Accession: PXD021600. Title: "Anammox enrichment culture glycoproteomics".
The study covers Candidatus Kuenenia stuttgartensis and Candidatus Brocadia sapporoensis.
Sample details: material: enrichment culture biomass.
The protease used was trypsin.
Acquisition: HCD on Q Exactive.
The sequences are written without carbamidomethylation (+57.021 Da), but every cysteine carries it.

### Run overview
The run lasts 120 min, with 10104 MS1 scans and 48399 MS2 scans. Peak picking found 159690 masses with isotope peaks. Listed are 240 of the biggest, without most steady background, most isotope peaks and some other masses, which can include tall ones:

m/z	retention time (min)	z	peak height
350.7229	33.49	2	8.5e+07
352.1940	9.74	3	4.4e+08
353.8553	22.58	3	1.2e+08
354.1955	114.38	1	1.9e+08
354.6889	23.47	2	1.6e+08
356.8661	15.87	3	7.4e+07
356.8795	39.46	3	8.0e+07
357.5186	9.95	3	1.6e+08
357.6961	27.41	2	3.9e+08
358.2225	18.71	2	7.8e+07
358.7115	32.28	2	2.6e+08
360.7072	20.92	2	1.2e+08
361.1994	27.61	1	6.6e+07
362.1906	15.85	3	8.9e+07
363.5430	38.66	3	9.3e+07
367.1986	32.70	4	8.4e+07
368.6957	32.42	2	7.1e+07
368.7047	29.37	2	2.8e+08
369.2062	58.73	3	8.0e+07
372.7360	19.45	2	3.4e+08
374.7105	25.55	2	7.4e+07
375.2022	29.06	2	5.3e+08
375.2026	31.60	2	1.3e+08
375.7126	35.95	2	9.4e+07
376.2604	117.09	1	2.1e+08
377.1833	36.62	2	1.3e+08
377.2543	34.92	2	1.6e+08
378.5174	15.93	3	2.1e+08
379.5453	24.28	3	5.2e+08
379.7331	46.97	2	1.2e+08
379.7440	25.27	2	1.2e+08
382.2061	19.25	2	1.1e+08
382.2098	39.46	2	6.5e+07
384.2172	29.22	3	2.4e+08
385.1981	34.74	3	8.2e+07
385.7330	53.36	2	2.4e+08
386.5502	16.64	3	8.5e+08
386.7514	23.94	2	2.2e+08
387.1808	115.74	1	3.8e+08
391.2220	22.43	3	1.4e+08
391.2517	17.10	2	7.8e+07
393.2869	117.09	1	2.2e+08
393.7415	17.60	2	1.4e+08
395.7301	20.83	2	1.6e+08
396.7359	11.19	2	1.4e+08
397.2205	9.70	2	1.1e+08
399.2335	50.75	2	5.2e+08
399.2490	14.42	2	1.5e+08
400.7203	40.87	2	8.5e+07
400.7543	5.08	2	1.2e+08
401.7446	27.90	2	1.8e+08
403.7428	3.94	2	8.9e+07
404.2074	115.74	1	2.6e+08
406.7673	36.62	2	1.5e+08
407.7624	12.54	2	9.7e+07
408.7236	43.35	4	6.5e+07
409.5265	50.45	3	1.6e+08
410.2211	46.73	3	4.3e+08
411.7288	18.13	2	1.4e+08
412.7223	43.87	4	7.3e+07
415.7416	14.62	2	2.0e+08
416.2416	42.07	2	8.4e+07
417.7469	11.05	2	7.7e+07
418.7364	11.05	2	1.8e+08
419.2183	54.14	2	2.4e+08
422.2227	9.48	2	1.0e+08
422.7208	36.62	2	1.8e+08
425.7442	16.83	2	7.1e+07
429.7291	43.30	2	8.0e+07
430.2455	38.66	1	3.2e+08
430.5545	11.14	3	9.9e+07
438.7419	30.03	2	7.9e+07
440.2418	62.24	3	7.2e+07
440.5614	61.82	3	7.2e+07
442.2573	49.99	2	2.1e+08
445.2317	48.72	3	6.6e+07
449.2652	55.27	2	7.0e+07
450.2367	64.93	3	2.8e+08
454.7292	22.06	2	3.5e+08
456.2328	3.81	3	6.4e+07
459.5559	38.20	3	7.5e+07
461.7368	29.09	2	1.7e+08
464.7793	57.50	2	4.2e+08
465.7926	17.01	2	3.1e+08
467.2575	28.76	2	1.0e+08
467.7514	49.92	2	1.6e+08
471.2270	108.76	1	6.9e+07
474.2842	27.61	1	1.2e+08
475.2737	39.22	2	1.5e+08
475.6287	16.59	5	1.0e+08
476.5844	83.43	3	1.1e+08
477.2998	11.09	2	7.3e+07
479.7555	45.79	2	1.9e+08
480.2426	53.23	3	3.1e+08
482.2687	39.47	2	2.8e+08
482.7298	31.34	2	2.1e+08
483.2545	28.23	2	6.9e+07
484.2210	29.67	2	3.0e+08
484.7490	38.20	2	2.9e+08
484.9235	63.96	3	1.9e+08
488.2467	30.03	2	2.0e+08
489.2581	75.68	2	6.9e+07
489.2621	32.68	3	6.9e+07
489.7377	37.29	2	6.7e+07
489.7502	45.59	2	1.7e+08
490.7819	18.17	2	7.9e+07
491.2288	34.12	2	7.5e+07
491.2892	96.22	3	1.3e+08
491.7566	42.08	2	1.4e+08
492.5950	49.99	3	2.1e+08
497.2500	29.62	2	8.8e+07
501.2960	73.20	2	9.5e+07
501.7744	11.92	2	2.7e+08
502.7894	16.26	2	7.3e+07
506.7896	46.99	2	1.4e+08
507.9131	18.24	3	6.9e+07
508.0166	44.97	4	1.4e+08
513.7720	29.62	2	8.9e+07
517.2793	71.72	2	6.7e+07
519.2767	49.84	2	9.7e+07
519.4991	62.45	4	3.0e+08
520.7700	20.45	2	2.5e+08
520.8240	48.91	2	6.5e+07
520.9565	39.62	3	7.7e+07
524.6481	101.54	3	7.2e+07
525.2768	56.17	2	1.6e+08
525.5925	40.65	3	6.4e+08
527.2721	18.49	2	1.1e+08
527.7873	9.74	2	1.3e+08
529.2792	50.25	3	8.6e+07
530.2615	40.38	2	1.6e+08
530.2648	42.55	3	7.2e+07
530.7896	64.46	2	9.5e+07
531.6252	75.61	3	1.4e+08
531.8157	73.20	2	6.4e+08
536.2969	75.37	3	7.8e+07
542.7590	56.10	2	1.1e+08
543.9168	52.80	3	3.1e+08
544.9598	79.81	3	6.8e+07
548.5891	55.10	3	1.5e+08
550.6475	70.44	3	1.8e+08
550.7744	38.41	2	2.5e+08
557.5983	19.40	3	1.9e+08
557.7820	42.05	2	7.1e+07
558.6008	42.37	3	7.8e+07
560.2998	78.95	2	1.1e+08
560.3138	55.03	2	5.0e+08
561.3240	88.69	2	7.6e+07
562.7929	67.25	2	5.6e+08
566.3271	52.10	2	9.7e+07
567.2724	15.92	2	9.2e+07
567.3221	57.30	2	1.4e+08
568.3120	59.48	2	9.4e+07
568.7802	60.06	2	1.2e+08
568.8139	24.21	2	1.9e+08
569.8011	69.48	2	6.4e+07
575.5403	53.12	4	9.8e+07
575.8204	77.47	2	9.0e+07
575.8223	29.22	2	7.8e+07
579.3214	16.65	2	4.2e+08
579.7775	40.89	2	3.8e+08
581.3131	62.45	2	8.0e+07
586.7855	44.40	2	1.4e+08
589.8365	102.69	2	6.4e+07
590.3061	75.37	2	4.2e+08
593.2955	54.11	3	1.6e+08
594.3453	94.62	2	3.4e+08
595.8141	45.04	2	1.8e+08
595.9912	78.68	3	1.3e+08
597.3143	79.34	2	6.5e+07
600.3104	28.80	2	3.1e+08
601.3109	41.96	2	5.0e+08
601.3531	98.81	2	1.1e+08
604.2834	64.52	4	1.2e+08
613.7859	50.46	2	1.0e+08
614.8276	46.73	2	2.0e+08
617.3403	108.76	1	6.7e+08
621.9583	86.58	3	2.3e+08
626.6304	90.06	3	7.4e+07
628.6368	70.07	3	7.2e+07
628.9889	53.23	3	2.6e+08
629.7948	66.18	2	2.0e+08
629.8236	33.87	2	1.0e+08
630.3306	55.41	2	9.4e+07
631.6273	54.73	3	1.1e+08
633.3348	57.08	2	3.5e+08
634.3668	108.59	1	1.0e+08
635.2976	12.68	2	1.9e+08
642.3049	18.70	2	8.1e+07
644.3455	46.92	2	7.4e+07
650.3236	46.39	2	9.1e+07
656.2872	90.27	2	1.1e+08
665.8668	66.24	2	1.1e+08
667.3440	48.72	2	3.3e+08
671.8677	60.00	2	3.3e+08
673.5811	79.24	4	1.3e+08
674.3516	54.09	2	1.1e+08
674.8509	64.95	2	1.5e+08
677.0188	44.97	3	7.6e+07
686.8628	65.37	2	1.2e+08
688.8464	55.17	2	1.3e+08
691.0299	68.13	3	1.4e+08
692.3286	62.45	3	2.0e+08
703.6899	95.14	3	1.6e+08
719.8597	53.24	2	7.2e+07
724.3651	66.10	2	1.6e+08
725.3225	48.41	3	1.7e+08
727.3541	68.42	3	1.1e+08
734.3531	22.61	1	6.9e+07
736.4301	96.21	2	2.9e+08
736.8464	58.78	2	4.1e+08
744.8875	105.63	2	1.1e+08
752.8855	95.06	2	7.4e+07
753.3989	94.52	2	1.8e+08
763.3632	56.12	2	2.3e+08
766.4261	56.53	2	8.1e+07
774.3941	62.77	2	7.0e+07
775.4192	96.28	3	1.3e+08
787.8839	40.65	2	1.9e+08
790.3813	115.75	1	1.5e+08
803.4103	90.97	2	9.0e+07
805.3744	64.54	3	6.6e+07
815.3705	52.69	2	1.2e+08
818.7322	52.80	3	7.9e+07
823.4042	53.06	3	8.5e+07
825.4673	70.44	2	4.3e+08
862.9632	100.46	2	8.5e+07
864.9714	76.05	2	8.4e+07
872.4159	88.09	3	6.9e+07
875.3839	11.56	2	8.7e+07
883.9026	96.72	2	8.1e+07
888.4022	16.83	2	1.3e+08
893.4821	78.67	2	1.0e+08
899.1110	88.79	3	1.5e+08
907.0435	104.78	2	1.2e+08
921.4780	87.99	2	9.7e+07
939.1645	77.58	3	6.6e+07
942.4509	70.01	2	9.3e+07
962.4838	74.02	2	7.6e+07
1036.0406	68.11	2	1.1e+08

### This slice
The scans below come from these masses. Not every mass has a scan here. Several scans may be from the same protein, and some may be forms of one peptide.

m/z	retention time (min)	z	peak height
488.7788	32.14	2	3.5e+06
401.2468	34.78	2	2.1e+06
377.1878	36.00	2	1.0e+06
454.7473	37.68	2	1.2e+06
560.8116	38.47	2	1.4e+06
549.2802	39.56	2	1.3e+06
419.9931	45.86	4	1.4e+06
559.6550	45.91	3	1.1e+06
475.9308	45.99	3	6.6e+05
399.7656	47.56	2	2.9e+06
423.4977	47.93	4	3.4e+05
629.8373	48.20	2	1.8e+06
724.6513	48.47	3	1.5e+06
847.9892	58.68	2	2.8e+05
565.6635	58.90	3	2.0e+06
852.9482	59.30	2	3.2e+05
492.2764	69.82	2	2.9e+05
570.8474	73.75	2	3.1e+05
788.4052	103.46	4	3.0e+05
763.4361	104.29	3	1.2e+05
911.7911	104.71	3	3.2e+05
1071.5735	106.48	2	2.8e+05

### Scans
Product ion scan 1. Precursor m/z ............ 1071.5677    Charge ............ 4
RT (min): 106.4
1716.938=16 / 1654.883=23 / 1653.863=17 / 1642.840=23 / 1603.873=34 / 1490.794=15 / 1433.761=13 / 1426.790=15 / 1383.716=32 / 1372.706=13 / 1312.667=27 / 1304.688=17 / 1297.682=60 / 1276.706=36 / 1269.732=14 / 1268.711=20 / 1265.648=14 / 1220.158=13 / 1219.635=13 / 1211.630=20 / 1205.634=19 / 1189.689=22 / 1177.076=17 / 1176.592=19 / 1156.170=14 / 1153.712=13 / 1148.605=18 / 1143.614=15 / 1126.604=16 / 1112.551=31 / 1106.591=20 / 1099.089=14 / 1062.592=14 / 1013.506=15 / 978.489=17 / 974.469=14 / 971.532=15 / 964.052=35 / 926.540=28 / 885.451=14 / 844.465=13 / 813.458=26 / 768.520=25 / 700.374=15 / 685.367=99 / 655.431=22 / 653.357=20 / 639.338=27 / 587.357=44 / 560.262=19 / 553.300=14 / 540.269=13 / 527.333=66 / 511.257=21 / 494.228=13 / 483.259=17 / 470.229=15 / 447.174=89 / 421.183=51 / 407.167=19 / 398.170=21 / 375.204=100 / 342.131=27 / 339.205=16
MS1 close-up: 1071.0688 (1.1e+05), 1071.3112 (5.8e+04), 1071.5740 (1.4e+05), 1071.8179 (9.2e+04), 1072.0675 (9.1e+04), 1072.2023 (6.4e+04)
Peaks accounted for: 685.367 (y6) | 974.469 (y9) | 1297.682 (y12) | 1126.604 (y20^2) | 1219.635 (y21^2) | 1304.688 (y23^2) | 375.204 (b3) | 885.451 (b8) | 1433.761 (y25-NH3^2) | 398.170 (PEGN internal) | 511.257 (PEGNI internal)
Ranking:
  IFNIPEGNIGVDEFQGLWGWVLENKKPLLSSDPLNDAR picked at isotope +2 [low]
  IFNIPEGNIGVDEFQ(deam)GLWGWVLENKKPLLSSDPLNDAR picked at isotope +1 [very low]
Protein: Putative diguanylate cyclase (KsCSTR_36420, A0A6G7GU86, Kuenenia stuttgartiensis), if the peptide is right

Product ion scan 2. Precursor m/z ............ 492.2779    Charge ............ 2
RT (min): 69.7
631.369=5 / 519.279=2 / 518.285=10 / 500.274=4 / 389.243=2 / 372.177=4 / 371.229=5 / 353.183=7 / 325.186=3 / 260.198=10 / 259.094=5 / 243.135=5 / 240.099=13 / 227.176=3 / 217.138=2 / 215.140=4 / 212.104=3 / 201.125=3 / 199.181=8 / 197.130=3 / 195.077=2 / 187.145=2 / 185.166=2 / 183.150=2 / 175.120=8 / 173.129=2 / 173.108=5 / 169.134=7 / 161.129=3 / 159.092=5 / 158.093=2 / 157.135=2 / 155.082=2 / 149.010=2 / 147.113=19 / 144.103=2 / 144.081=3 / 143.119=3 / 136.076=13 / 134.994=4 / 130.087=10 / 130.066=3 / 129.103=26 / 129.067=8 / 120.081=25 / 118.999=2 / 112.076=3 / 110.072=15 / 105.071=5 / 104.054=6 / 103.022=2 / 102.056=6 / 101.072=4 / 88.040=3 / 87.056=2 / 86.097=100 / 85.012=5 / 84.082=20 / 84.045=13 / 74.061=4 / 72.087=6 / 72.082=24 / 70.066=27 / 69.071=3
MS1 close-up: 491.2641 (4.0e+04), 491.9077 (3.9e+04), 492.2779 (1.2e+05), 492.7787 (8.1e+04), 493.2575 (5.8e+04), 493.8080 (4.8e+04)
Peaks accounted for: 147.113 (y1) | 260.198 (y2) | 389.243 (y3) | 518.285 (y4) | 631.369 (y5) | 240.099 (b2) | 353.183 (b3) | 129.103 (y1-H2O) | 130.087 (y1-NH3) | 371.229 (y3-H2O) | 500.274 (y4-H2O) | 84.045 (a1) | 212.104 (a2) | 325.186 (a3) | 372.177 (IEE internal) | 84.082 (immonium K-NH3) | 86.097 (immonium L/I) | 101.072 (immonium Q) | 102.056 (immonium E)
Ranking:
  (pyro)-QQLIEEIK [high]
Protein: Putative diguanylate cyclase (KsCSTR_36420, A0A6G7GU86, Kuenenia stuttgartiensis)

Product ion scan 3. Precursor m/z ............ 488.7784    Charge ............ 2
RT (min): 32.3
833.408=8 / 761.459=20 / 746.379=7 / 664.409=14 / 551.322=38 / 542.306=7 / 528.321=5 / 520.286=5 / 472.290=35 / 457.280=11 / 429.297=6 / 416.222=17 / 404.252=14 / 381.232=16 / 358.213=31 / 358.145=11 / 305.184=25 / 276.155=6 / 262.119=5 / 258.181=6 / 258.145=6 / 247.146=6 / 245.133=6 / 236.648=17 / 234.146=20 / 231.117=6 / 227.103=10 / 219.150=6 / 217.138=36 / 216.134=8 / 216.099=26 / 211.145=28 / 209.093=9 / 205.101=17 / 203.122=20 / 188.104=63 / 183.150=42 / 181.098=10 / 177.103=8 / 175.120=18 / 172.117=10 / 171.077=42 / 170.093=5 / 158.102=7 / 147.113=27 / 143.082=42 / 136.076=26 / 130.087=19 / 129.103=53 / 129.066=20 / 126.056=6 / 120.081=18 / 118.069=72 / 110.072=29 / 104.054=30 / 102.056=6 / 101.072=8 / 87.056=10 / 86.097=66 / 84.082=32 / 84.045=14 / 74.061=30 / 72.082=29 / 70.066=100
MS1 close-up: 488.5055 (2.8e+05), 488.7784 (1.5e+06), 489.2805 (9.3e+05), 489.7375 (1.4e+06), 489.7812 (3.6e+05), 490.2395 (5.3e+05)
Peaks accounted for: 147.113 (y1) | 234.146 (y2) | 305.184 (y3) | 404.252 (y4) | 551.322 (y5) | 664.409 (y6) | 761.459 (y7) | 381.232 (y7^2) | 216.099 (b2) | 129.103 (y1-H2O) | 130.087 (y1-NH3) | 216.134 (y2-H2O) | 87.056 (a1) | 188.104 (a2) | 258.145 (VAS internal) | 358.213 (PIF internal) | 457.280 (PIFV internal) | 528.321 (PIFVA internal) | 70.066 (immonium P) | 72.082 (immonium V) | 74.061 (immonium T) | 84.082 (immonium K-NH3) | 86.097 (immonium L/I) | 120.081 (immonium F)
Ranking:
  NTPIFVASK [high]
Protein: BFN domain-containing protein (kustc1203, Q1PXI9, Kuenenia stuttgartiensis)

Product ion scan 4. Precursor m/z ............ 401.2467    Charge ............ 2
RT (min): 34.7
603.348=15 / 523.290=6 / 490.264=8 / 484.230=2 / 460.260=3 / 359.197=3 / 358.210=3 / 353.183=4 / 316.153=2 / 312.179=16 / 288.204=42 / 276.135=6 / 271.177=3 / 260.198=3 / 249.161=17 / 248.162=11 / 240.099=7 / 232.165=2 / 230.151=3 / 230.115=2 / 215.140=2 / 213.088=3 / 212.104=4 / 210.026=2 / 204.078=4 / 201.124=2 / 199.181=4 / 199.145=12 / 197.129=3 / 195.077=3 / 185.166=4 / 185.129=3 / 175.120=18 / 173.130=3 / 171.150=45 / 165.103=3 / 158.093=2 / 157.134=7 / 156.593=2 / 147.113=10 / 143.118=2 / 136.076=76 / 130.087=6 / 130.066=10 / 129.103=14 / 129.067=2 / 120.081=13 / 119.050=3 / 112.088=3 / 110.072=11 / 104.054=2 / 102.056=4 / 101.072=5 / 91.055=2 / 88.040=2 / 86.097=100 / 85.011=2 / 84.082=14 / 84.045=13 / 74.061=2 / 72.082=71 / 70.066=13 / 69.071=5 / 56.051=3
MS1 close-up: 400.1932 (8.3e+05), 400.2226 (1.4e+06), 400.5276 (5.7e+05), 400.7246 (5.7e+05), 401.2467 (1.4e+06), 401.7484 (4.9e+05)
Peaks accounted for: 175.120 (y1) | 288.204 (y2) | 490.264 (y4) | 603.348 (y5) | 199.145 (b2) | 158.093 (y1-NH3) | 271.177 (y2-NH3) | 171.150 (a2) | 173.130 (IS-CO internal) | 201.124 (IS internal) | 316.153 (ISD internal) | 72.082 (immonium V) | 86.097 (immonium L/I) | 88.040 (immonium D) | 112.088 (immonium R-NH3)
Ranking:
  VVISDLR [fairly high]
Protein: BFN domain-containing protein (kustc1203, Q1PXI9, Kuenenia stuttgartiensis)

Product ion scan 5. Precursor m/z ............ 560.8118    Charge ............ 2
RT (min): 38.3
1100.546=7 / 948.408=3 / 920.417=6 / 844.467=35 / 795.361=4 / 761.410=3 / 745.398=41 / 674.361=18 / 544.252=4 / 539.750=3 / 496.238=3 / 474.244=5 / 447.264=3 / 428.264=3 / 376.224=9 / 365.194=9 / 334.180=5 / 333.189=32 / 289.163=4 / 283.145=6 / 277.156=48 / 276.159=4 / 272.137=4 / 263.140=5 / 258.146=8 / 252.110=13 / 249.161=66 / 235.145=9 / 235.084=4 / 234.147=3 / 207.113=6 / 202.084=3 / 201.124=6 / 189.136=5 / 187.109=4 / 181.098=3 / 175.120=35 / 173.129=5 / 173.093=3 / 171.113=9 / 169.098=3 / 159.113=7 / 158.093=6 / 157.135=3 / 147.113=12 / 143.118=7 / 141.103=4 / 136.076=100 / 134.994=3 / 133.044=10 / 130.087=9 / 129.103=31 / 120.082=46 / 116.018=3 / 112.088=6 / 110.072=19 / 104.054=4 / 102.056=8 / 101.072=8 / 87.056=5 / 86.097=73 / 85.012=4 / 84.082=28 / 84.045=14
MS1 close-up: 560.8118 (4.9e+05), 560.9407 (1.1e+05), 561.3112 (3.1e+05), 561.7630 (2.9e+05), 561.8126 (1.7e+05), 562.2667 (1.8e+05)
Peaks accounted for: 175.120 (y1) | 289.163 (y2) | 474.244 (y4) | 674.361 (y6) | 745.398 (y7) | 844.467 (y8) | 277.156 (b2) | 376.224 (b3) | 447.264 (b4) | 158.093 (y1-NH3) | 272.137 (y2-NH3) | 544.252 (y5-NH3) | 249.161 (a2) | 143.118 (VA-CO internal) | 171.113 (VA internal) | 173.129 (IS-CO internal) | 201.124 (IS internal) | 202.084 (SN internal) | 235.145 (YV-CO internal) | 263.140 (YV internal) | 334.180 (YVA internal) | 86.097 (immonium L/I) | 87.056 (immonium N) | 112.088 (immonium R-NH3) | 136.076 (immonium Y)
Ranking:
  LYVAISNANR [high]
Protein: Putative diguanylate cyclase (KsCSTR_36420, A0A6G7GU86, Kuenenia stuttgartiensis)

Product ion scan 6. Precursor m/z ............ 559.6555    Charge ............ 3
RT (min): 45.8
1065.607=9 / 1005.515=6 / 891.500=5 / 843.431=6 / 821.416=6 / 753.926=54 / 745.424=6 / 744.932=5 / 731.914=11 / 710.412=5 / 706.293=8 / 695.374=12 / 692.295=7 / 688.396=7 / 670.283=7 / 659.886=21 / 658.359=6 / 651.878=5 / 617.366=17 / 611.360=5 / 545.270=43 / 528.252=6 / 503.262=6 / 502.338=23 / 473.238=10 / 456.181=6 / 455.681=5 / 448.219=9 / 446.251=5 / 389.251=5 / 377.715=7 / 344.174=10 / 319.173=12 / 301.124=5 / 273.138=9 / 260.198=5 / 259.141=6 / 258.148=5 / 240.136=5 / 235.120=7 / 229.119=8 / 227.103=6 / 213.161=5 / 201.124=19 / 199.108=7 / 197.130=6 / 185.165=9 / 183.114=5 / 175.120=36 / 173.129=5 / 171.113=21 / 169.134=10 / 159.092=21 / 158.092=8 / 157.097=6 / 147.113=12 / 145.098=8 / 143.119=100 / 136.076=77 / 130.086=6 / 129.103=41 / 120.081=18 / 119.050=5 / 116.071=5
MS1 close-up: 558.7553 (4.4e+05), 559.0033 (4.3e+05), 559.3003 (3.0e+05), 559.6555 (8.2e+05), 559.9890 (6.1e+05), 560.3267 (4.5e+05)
Peaks accounted for: 175.120 (y1) | 389.251 (y3) | 502.338 (y4) | 617.366 (y5) | 377.715 (y6^2) | 1065.607 (y9) | 611.360 (y10^2) | 659.886 (y11^2) | 710.412 (y12^2) | 753.926 (y13^2) | 171.113 (b2) | 258.148 (b3) | 158.092 (y1-NH3) | 259.141 (y2-NH3) | 240.136 (b3-H2O) | 143.119 (a2) | 173.129 (IS-CO internal) | 183.114 (IS-H2O internal) | 199.108 (TP internal) | 201.124 (IS internal) | 229.119 (DL internal)
Ranking:
  GISTPRPLTHDLITR [high]
Protein: BFN domain-containing protein (kustc1203, Q1PXI9, Kuenenia stuttgartiensis)

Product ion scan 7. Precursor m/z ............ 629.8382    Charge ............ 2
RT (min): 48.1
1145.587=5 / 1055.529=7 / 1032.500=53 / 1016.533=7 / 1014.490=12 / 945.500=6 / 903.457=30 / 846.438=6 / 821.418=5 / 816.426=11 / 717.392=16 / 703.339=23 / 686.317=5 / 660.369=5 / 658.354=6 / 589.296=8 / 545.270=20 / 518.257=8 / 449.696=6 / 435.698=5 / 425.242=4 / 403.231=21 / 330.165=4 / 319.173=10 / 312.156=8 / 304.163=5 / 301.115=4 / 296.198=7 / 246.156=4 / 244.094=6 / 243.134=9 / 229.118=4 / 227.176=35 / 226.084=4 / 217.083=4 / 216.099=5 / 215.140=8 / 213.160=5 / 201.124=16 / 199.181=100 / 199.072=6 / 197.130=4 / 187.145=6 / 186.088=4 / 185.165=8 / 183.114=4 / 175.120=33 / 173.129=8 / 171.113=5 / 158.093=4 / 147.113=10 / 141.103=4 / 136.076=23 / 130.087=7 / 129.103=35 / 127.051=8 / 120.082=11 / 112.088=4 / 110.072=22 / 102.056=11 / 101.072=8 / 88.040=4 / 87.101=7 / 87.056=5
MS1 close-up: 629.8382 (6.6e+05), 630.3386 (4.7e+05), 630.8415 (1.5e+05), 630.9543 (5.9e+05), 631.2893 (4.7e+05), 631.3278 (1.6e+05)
Peaks accounted for: 175.120 (y1) | 304.163 (y2) | 403.231 (y3) | 518.257 (y4) | 589.296 (y5) | 703.339 (y6) | 816.426 (y7) | 903.457 (y8) | 1032.500 (y9) | 1145.587 (y10) | 227.176 (b2) | 158.093 (y1-NH3) | 686.317 (y6-NH3) | 1014.490 (y9-H2O) | 425.242 (b4-H2O) | 199.181 (a2) | 173.129 (SL-CO internal) | 183.114 (SL-H2O internal) | 186.088 (NA internal) | 199.072 (ES-H2O internal) | 201.124 (SL internal) | 215.140 (IE-CO internal) | 217.083 (ES internal) | 229.118 (VE internal) | 243.134 (IE internal) | 301.115 (NAD internal) | 312.156 (IES-H2O internal) | 330.165 (IES internal) | 87.056 (immonium N) | 88.040 (immonium D) | 102.056 (immonium E) | 112.088 (immonium R-NH3)
Ranking:
  IIESLNADVER [high]
Protein: BFN domain-containing protein (kustc1203, Q1PXI9, Kuenenia stuttgartiensis)

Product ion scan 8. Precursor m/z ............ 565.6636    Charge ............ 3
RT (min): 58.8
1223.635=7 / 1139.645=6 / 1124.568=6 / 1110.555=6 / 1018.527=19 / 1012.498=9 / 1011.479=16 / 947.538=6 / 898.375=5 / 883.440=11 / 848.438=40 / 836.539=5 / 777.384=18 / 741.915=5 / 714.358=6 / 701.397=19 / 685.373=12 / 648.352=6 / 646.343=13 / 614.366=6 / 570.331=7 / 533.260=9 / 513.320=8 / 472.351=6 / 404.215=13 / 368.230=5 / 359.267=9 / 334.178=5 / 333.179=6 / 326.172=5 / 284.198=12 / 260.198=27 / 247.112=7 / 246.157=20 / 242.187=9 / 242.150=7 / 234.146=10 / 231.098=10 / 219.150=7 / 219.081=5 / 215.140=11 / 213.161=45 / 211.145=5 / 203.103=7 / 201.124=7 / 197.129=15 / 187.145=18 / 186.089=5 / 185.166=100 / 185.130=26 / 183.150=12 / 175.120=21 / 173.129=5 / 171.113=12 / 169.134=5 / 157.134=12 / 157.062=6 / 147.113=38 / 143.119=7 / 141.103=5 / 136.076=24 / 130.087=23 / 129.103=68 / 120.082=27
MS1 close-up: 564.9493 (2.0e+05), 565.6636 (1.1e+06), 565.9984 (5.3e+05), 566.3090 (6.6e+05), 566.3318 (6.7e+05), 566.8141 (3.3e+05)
Peaks accounted for: 147.113 (y1) | 260.198 (y2) | 359.267 (y3) | 472.351 (y4) | 836.539 (y7) | 1139.645 (y10) | 570.331 (y10^2) | 685.373 (y12^2) | 741.915 (y13^2) | 213.161 (b2) | 1124.568 (b10) | 1223.635 (b11) | 129.103 (y1-H2O) | 130.087 (y1-NH3) | 242.187 (y2-H2O) | 185.166 (a2)
Ranking:
  IVITETSDHQVIVLK [high]
Protein: BFN domain-containing protein (kustc1203, Q1PXI9, Kuenenia stuttgartiensis)
Apparently also in the isolation window: IGIAMIEAGEK [z=2] - 171.113 (b2) | 284.198 (b3) | 333.179 (y3) | 404.215 (y4) | 533.260 (y5) | 646.343 (y6) | 777.384 (y7) | 1018.527 (y10)

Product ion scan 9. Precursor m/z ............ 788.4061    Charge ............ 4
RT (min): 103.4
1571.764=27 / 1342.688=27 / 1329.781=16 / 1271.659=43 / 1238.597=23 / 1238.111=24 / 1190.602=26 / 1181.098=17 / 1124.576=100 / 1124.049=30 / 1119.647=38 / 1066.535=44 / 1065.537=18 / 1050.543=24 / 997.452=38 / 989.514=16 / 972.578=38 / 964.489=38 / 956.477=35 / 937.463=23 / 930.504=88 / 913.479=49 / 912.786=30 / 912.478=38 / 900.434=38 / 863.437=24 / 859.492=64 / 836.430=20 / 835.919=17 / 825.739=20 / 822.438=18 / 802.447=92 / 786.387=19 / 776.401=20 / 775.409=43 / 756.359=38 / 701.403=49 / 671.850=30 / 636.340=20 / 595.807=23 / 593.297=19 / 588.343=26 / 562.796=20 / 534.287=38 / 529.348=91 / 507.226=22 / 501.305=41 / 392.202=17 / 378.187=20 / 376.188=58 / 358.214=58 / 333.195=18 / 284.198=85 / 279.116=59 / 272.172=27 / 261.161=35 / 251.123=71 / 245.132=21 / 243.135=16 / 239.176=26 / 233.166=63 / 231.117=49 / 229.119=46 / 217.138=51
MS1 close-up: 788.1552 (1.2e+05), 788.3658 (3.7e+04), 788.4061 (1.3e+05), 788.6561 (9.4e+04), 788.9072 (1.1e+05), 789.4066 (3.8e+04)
Peaks accounted for: 529.348 (y4) | 701.403 (y6) | 802.447 (y7) | 930.504 (y8) | 534.287 (y9^2) | 1124.576 (y10) | 562.796 (y10^2) | 1271.659 (y11) | 1342.688 (y12) | 671.850 (y12^2) | 1571.764 (y14) | 786.387 (y14^2) | 835.919 (y15^2) | 900.434 (y16^2) | 964.489 (y17^2) | 1066.535 (y19^2) | 1124.049 (y20^2) | 1238.111 (y22^2) | 825.739 (y22^3) | 863.437 (y23^3) | 284.198 (b3) | 913.479 (y8-NH3) | 1050.543 (y9-NH3) | 229.119 (LD internal) | 231.117 (VM internal) | 233.166 (FL-CO internal) | 251.123 (MF-CO internal) | 261.161 (FL internal) | 279.116 (MF internal) | 333.195 (GFK internal) | 376.188 (FLD internal) | 378.187 (VMF internal) | 392.202 (MFL internal) | 507.226 (MFLD internal)
Ranking:
  LAVMFLDLDGFKEVNDAFGHQTGDQLLR picked at isotope +1 [high]
Protein: Putative diguanylate cyclase (KsCSTR_36420, A0A6G7GU86, Kuenenia stuttgartiensis)

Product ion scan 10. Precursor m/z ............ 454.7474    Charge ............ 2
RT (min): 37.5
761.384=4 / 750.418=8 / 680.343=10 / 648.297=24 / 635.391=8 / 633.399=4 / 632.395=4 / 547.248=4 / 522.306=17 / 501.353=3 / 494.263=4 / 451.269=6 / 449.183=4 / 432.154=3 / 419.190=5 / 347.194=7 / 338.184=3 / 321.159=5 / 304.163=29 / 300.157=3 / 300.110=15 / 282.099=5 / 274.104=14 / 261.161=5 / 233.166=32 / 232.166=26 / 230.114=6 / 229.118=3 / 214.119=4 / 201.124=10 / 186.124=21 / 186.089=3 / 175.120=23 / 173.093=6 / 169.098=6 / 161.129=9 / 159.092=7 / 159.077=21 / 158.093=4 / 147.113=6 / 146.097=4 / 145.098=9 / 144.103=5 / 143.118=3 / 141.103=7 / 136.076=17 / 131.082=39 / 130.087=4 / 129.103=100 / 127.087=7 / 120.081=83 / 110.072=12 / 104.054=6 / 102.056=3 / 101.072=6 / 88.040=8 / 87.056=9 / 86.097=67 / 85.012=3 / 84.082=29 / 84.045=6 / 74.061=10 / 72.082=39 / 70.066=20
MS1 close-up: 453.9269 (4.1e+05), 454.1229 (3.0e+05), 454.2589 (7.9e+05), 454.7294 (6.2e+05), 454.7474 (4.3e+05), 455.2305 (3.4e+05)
Peaks accounted for: 175.120 (y1) | 338.184 (y2) | 451.269 (y3) | 522.306 (y4) | 635.391 (y5) | 750.418 (y6) | 159.077 (b2) | 274.104 (b3) | 158.093 (y1-NH3) | 321.159 (y2-NH3) | 131.082 (a2) | 300.157 (ADI internal) | 86.097 (immonium L/I) | 88.040 (immonium D) | 136.076 (immonium Y)
Ranking:
  SADIALYR [high]
Protein: Putative diguanylate cyclase (KsCSTR_36420, A0A6G7GU86, Kuenenia stuttgartiensis)

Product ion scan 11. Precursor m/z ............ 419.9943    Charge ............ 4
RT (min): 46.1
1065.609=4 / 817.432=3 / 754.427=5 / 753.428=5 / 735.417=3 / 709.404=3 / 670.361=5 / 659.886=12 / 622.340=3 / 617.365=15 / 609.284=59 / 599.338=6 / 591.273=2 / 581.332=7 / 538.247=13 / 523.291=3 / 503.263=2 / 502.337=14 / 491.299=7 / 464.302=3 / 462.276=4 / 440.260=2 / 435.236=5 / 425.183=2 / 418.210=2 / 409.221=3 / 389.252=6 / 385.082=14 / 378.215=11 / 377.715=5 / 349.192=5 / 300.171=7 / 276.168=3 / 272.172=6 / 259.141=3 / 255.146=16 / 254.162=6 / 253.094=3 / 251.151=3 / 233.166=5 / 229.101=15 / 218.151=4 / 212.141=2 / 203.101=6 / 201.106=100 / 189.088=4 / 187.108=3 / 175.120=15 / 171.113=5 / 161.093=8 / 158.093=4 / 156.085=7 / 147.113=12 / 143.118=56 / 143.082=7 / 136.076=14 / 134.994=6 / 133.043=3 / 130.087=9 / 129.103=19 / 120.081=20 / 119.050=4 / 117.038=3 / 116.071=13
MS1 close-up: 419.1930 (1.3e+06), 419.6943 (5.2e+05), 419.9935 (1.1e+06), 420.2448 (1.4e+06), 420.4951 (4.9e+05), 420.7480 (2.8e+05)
The same neutral mass as scan 6, in a different charge state and at about the same time. The peaks in common include scan 6's b2, y1, y3, y4, y5, y6^2, y9 and y11^2.
Peaks accounted for: 175.120 (y1) | 276.168 (y2) | 389.252 (y3) | 502.337 (y4) | 617.365 (y5) | 754.427 (y6) | 377.715 (y6^2) | 1065.609 (y9) | 659.886 (y11^2) | 440.260 (y11^3) | 171.113 (b2) | 709.404 (b7) | 158.093 (y1-NH3) | 259.141 (y2-NH3) | 143.118 (a2) | 464.302 (PRPL internal)
Ranking:
  GISTPRPLTHDLITR [high]
Protein: BFN domain-containing protein (kustc1203, Q1PXI9, Kuenenia stuttgartiensis)

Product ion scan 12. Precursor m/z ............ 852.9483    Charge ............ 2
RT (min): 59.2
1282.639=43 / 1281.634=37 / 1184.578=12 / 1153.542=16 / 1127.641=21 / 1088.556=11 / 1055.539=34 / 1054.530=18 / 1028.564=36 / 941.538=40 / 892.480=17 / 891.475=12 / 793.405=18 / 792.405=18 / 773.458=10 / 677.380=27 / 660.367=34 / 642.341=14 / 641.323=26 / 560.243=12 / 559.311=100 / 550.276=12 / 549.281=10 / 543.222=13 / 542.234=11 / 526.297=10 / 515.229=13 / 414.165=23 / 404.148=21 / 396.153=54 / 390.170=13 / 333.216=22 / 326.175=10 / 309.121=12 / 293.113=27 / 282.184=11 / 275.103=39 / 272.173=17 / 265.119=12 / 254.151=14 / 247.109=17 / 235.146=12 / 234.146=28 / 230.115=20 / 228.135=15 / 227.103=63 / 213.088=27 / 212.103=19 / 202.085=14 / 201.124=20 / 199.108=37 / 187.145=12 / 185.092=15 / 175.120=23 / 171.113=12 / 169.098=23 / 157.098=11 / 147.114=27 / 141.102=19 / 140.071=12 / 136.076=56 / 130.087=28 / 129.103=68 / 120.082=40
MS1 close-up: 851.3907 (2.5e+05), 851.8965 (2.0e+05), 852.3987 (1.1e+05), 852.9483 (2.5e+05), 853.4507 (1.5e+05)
Peaks accounted for: 147.114 (y1) | 234.146 (y2) | 333.216 (y3) | 559.311 (y5) | 660.367 (y6) | 773.458 (y7) | 941.538 (y9) | 1028.564 (y10) | 1127.641 (y11) | 230.115 (b2) | 129.103 (y1-H2O) | 130.087 (y1-NH3) | 642.341 (y6-H2O) | 212.103 (b2-H2O) | 213.088 (b2-NH3) | 414.165 (b4-NH3) | 560.243 (b5-H2O) | 282.184 (PAI internal) | 326.175 (PEV internal) | 120.082 (immonium F)
Ranking:
  QTNSFVSPAITPEVSK [high]
Protein: Putative diguanylate cyclase (KsCSTR_36420, A0A6G7GU86, Kuenenia stuttgartiensis)

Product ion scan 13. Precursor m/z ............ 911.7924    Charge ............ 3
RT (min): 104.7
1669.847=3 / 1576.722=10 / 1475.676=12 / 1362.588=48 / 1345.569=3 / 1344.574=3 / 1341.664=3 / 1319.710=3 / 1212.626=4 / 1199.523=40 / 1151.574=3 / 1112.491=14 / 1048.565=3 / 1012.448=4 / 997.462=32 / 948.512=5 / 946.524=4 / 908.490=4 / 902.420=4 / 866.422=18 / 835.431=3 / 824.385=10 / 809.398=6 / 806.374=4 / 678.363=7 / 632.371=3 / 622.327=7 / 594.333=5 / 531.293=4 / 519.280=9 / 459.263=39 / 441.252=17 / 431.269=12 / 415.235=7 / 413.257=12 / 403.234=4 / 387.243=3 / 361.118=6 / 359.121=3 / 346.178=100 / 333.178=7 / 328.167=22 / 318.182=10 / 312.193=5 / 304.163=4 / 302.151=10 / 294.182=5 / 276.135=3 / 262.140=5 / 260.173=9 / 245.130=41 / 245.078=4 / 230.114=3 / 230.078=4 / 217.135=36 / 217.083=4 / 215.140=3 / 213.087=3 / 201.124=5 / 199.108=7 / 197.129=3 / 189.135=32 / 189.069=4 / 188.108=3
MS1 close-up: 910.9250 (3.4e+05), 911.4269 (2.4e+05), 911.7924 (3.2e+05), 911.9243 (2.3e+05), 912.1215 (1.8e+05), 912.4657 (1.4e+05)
Peaks accounted for: 262.140 (y2) | 333.178 (y3) | 519.280 (y5) | 632.371 (y6) | 946.524 (y9) | 1212.626 (y11) | 1341.664 (y12) | 1669.847 (y15) | 835.431 (y15^2) | 948.512 (y17^2) | 1048.565 (y19^2) | 189.069 (b2) | 361.118 (b4)
Ranking:
  MGGDEFTVLLTQVEHESNIISVADK picked at isotope +1 [fairly high]
Protein: Putative diguanylate cyclase (KsCSTR_36420, A0A6G7GU86, Kuenenia stuttgartiensis)

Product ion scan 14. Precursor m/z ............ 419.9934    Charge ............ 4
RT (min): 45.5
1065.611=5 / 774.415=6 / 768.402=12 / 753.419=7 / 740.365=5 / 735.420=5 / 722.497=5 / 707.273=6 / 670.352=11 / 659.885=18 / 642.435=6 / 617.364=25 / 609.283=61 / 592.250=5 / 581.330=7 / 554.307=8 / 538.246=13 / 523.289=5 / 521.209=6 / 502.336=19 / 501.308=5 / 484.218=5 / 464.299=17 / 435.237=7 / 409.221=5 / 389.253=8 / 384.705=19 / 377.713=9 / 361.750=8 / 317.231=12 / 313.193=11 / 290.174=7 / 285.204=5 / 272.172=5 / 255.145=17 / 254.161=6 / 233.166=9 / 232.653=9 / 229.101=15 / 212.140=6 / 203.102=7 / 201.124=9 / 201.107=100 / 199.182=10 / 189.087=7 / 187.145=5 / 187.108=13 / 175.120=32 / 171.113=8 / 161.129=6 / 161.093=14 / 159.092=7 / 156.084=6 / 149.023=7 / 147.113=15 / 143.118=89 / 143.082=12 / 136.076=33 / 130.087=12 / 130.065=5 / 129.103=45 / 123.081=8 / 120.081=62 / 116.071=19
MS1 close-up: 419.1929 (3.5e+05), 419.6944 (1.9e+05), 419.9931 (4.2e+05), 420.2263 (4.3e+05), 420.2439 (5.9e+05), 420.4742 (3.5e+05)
The same neutral mass as scan 6, in a different charge state and at about the same time. The peaks in common include that scan's b2, y1, y3, y4, y5, y6^2, y9 and y11^2.
Peaks accounted for: 175.120 (y1) | 389.253 (y3) | 502.336 (y4) | 617.364 (y5) | 377.713 (y6^2) | 1065.611 (y9) | 659.885 (y11^2) | 171.113 (b2) | 143.118 (a2) | 464.299 (PRPL internal)
Ranking:
  GISTPRPLTHDLITR [high]
Protein: BFN domain-containing protein (kustc1203, Q1PXI9, Kuenenia stuttgartiensis)

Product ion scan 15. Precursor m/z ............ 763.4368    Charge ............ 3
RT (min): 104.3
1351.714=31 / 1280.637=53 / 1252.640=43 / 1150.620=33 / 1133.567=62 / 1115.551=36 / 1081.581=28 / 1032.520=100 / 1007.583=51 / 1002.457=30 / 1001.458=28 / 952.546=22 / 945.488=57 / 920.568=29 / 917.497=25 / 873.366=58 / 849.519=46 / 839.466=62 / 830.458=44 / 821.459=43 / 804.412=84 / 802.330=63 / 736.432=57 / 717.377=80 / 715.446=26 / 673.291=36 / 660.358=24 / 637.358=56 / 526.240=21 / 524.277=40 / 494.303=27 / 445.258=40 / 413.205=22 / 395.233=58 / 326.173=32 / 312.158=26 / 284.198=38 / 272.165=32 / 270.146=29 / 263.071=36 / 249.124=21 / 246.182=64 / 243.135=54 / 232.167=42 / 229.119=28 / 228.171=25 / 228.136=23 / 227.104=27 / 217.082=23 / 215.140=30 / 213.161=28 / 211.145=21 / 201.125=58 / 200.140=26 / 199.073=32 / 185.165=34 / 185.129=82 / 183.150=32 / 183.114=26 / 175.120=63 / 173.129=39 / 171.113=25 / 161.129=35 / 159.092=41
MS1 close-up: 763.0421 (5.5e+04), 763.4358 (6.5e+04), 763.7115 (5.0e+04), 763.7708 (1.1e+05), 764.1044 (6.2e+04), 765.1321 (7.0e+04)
Peaks accounted for: -
Ranking: no confident match

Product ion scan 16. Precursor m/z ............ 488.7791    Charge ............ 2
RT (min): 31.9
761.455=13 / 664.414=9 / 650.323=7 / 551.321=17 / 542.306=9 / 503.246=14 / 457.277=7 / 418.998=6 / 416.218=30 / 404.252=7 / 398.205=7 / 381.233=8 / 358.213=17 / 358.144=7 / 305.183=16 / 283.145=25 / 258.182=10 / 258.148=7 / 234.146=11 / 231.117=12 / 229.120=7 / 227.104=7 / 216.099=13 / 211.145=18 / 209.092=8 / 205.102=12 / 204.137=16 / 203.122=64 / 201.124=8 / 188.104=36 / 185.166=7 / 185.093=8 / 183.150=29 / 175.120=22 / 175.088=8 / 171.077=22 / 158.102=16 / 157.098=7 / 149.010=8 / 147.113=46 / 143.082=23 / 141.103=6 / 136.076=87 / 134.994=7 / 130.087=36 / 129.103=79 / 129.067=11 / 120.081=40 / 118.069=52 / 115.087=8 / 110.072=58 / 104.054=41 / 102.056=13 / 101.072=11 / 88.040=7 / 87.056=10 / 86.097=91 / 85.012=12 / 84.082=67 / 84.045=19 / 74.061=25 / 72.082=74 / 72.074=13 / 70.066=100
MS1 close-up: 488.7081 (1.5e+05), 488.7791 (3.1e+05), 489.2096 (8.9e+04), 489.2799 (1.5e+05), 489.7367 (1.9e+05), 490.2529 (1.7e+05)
Same precursor as scan 3 and at about the same time. Shared peaks include that scan's b2, y1, y2, y3, y4, y5, y7 and y7^2.
Peaks accounted for: 147.113 (y1) | 234.146 (y2) | 305.183 (y3) | 404.252 (y4) | 551.321 (y5) | 761.455 (y7) | 381.233 (y7^2) | 216.099 (b2) | 129.103 (y1-H2O) | 130.087 (y1-NH3) | 87.056 (a1) | 188.104 (a2) | 258.148 (VAS internal) | 358.213 (PIF internal) | 70.066 (immonium P) | 72.082 (immonium V) | 74.061 (immonium T) | 84.082 (immonium K-NH3) | 86.097 (immonium L/I) | 120.081 (immonium F)
Ranking:
  NTPIFVASK [high]
Protein: BFN domain-containing protein (kustc1203, Q1PXI9, Kuenenia stuttgartiensis)

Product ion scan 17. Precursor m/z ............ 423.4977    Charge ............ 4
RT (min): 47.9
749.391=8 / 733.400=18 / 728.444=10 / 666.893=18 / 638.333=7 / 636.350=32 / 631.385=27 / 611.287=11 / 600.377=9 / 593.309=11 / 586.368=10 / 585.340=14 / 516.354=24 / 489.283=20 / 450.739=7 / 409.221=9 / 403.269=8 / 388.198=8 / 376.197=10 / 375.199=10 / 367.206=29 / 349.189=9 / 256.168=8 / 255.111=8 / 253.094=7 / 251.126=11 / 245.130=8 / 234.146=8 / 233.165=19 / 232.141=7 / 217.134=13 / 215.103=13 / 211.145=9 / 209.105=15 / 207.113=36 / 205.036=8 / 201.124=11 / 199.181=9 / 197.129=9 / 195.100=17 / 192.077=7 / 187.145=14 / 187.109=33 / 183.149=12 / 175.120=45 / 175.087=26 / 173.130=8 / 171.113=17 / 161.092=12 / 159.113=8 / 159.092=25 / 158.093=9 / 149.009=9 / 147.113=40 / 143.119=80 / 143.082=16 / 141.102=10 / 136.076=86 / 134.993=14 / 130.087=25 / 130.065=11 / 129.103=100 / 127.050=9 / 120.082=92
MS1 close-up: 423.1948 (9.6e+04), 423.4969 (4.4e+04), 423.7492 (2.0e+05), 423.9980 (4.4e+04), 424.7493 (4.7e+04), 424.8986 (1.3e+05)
Peaks accounted for: -
Ranking: no peptide assigned

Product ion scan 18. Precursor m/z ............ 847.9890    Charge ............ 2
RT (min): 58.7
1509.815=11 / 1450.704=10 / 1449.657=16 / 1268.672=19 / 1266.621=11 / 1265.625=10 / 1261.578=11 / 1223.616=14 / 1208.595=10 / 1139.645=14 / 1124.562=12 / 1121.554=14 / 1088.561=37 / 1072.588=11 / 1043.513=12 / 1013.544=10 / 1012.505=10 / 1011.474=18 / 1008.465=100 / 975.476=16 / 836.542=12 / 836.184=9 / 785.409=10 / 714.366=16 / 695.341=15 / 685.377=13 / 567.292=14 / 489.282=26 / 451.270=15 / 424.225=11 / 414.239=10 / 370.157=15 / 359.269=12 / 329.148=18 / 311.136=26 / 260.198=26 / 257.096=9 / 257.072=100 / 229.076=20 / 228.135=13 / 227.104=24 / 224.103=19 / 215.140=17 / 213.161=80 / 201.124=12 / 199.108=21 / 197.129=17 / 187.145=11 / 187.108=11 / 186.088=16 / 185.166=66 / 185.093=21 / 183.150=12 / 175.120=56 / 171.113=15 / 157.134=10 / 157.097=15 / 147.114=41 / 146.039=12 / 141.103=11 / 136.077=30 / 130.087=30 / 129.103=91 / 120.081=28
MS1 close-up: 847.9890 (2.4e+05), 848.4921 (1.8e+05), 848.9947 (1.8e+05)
Same neutral mass as scan 8, at another charge and at about the same time. The peaks in common include scan 8's b10, b11, y1, y2, y3, y7, y10 and y12^2.
Peaks accounted for: 147.114 (y1) | 260.198 (y2) | 359.269 (y3) | 836.542 (y7) | 1139.645 (y10) | 1268.672 (y11) | 685.377 (y12^2) | 213.161 (b2) | 1124.562 (b10) | 1223.616 (b11) | 129.103 (y1-H2O) | 130.087 (y1-NH3) | 185.166 (a2)
Ranking:
  IVITETSDHQVIVLK [high]
Protein: BFN domain-containing protein (kustc1203, Q1PXI9, Kuenenia stuttgartiensis)

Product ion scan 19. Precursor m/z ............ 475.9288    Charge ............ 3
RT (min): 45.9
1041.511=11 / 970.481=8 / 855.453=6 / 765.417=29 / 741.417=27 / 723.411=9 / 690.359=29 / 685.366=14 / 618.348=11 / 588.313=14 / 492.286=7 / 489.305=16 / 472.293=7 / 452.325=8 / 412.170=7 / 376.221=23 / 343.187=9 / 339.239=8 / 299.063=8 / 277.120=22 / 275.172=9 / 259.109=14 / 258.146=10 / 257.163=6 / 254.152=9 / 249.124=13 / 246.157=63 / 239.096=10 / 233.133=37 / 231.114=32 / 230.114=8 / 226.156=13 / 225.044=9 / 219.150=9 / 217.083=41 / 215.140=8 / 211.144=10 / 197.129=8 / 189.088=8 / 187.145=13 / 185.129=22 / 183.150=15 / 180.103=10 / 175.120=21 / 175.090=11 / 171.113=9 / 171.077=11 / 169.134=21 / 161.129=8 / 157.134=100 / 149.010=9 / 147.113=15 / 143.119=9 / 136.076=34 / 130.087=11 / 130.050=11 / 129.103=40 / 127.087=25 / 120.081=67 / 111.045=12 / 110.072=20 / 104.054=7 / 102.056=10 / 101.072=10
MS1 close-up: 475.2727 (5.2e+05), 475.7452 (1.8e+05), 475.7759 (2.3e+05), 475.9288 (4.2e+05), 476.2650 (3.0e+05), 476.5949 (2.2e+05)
Peaks accounted for: 175.120 (y1) | 246.157 (y2) | 588.313 (y5) | 685.366 (y6) | 343.187 (y6^2) | 226.156 (b2) | 339.239 (b3) | 452.325 (b4) | 741.417 (b7) | 723.411 (b7-H2O)
Ranking:
  KPLLSSDPLNDAR [high]
Protein: Putative diguanylate cyclase (KsCSTR_36420, A0A6G7GU86, Kuenenia stuttgartiensis)

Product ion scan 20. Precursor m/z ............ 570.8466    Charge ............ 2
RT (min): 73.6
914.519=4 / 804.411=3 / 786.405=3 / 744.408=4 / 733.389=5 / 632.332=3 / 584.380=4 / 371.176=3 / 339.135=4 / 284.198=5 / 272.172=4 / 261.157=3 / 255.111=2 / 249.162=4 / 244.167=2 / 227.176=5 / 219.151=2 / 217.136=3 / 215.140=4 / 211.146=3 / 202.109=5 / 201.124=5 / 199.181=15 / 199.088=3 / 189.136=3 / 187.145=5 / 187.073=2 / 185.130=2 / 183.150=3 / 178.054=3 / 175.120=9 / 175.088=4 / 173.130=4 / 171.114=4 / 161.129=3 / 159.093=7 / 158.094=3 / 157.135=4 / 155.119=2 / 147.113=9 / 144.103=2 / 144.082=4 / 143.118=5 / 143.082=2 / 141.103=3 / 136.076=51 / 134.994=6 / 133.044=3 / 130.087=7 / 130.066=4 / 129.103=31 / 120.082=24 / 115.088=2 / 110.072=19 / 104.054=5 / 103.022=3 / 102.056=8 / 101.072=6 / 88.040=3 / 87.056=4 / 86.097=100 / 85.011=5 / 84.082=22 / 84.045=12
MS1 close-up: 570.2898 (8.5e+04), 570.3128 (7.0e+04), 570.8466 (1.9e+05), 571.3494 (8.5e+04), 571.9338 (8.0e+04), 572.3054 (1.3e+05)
Peaks accounted for: 147.113 (y1) | 261.157 (y2) | 584.380 (y5) | 744.408 (y6) | 914.519 (y8) | 227.176 (b2) | 284.198 (b3) | 129.103 (y1-H2O) | 130.087 (y1-NH3) | 199.181 (a2) | 371.176 (ICP internal) | 84.082 (immonium K-NH3) | 86.097 (immonium L/I) | 87.056 (immonium N) | 133.044 (immonium C(cam))
Ranking:
  LLGICPLLNK [low]
  LLGLCPLINK [low]
Protein: Putative Na(+)-translocating NADH-quinone reductasesubunit E (NqrE, Q1Q255, Kuenenia stuttgartiensis)

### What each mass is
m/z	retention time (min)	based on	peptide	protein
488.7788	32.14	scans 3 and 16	NTPIFVASK	BFN domain-containing protein (Q1PXI9)
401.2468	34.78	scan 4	VVISDLR	BFN domain-containing protein (Q1PXI9)
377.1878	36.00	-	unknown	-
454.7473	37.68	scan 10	SADIALYR	Putative diguanylate cyclase (A0A6G7GU86)
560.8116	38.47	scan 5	LYVAISNANR	Putative diguanylate cyclase (A0A6G7GU86)
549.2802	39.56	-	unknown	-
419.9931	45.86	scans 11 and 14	GISTPRPLTHDLITR	BFN domain-containing protein (Q1PXI9)
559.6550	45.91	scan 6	GISTPRPLTHDLITR	BFN domain-containing protein (Q1PXI9)
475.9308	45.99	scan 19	KPLLSSDPLNDAR	Putative diguanylate cyclase (A0A6G7GU86)
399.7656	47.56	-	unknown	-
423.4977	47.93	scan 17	unknown	-
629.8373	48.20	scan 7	IIESLNADVER	BFN domain-containing protein (Q1PXI9)
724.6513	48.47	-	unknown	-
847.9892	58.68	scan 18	IVITETSDHQVIVLK	BFN domain-containing protein (Q1PXI9)
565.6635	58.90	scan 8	IVITETSDHQVIVLK	BFN domain-containing protein (Q1PXI9)
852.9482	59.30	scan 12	QTNSFVSPAITPEVSK	Putative diguanylate cyclase (A0A6G7GU86)
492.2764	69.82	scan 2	(pyro)-QQLIEEIK	Putative diguanylate cyclase (A0A6G7GU86)
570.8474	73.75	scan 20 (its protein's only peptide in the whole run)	LLGICPLLNK (I or L uncertain)	NqrE (rests on one peptide)
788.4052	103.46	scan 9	LAVMFLDLDGFKEVNDAFGHQTGDQLLR picked at isotope +1	Putative diguanylate cyclase (A0A6G7GU86)
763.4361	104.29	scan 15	unknown	-
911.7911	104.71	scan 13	MGGDEFTVLLTQVEHESNIISVADK picked at isotope +1	Putative diguanylate cyclase (A0A6G7GU86)
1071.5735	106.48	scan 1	IFNIPEGNIGVDEFQGLWGWVLENKKPLLSSDPLNDAR picked at isotope +2 (only a guess)	Putative diguanylate cyclase (A0A6G7GU86), if the peptide is right

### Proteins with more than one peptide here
- Scans 2, 5, 9, 10, 12, 13 and 19: 7 peptides of Putative diguanylate cyclase (KsCSTR_36420, A0A6G7GU86, Kuenenia stuttgartiensis). These scans cover residues 20-27, 102-117, 143-155, 243-252, 257-284, 303-327 and 367-374 of its 398 residues. Scan 1 may belong here too.
- Scans 3, 4, 6, 7, 8, 11, 14, 16 and 18: 5 peptides of BFN domain-containing protein (kustc1203, Q1PXI9, Kuenenia stuttgartiensis). These scans cover residues 14-28, 54-86 and 120-128 of its 140 residues.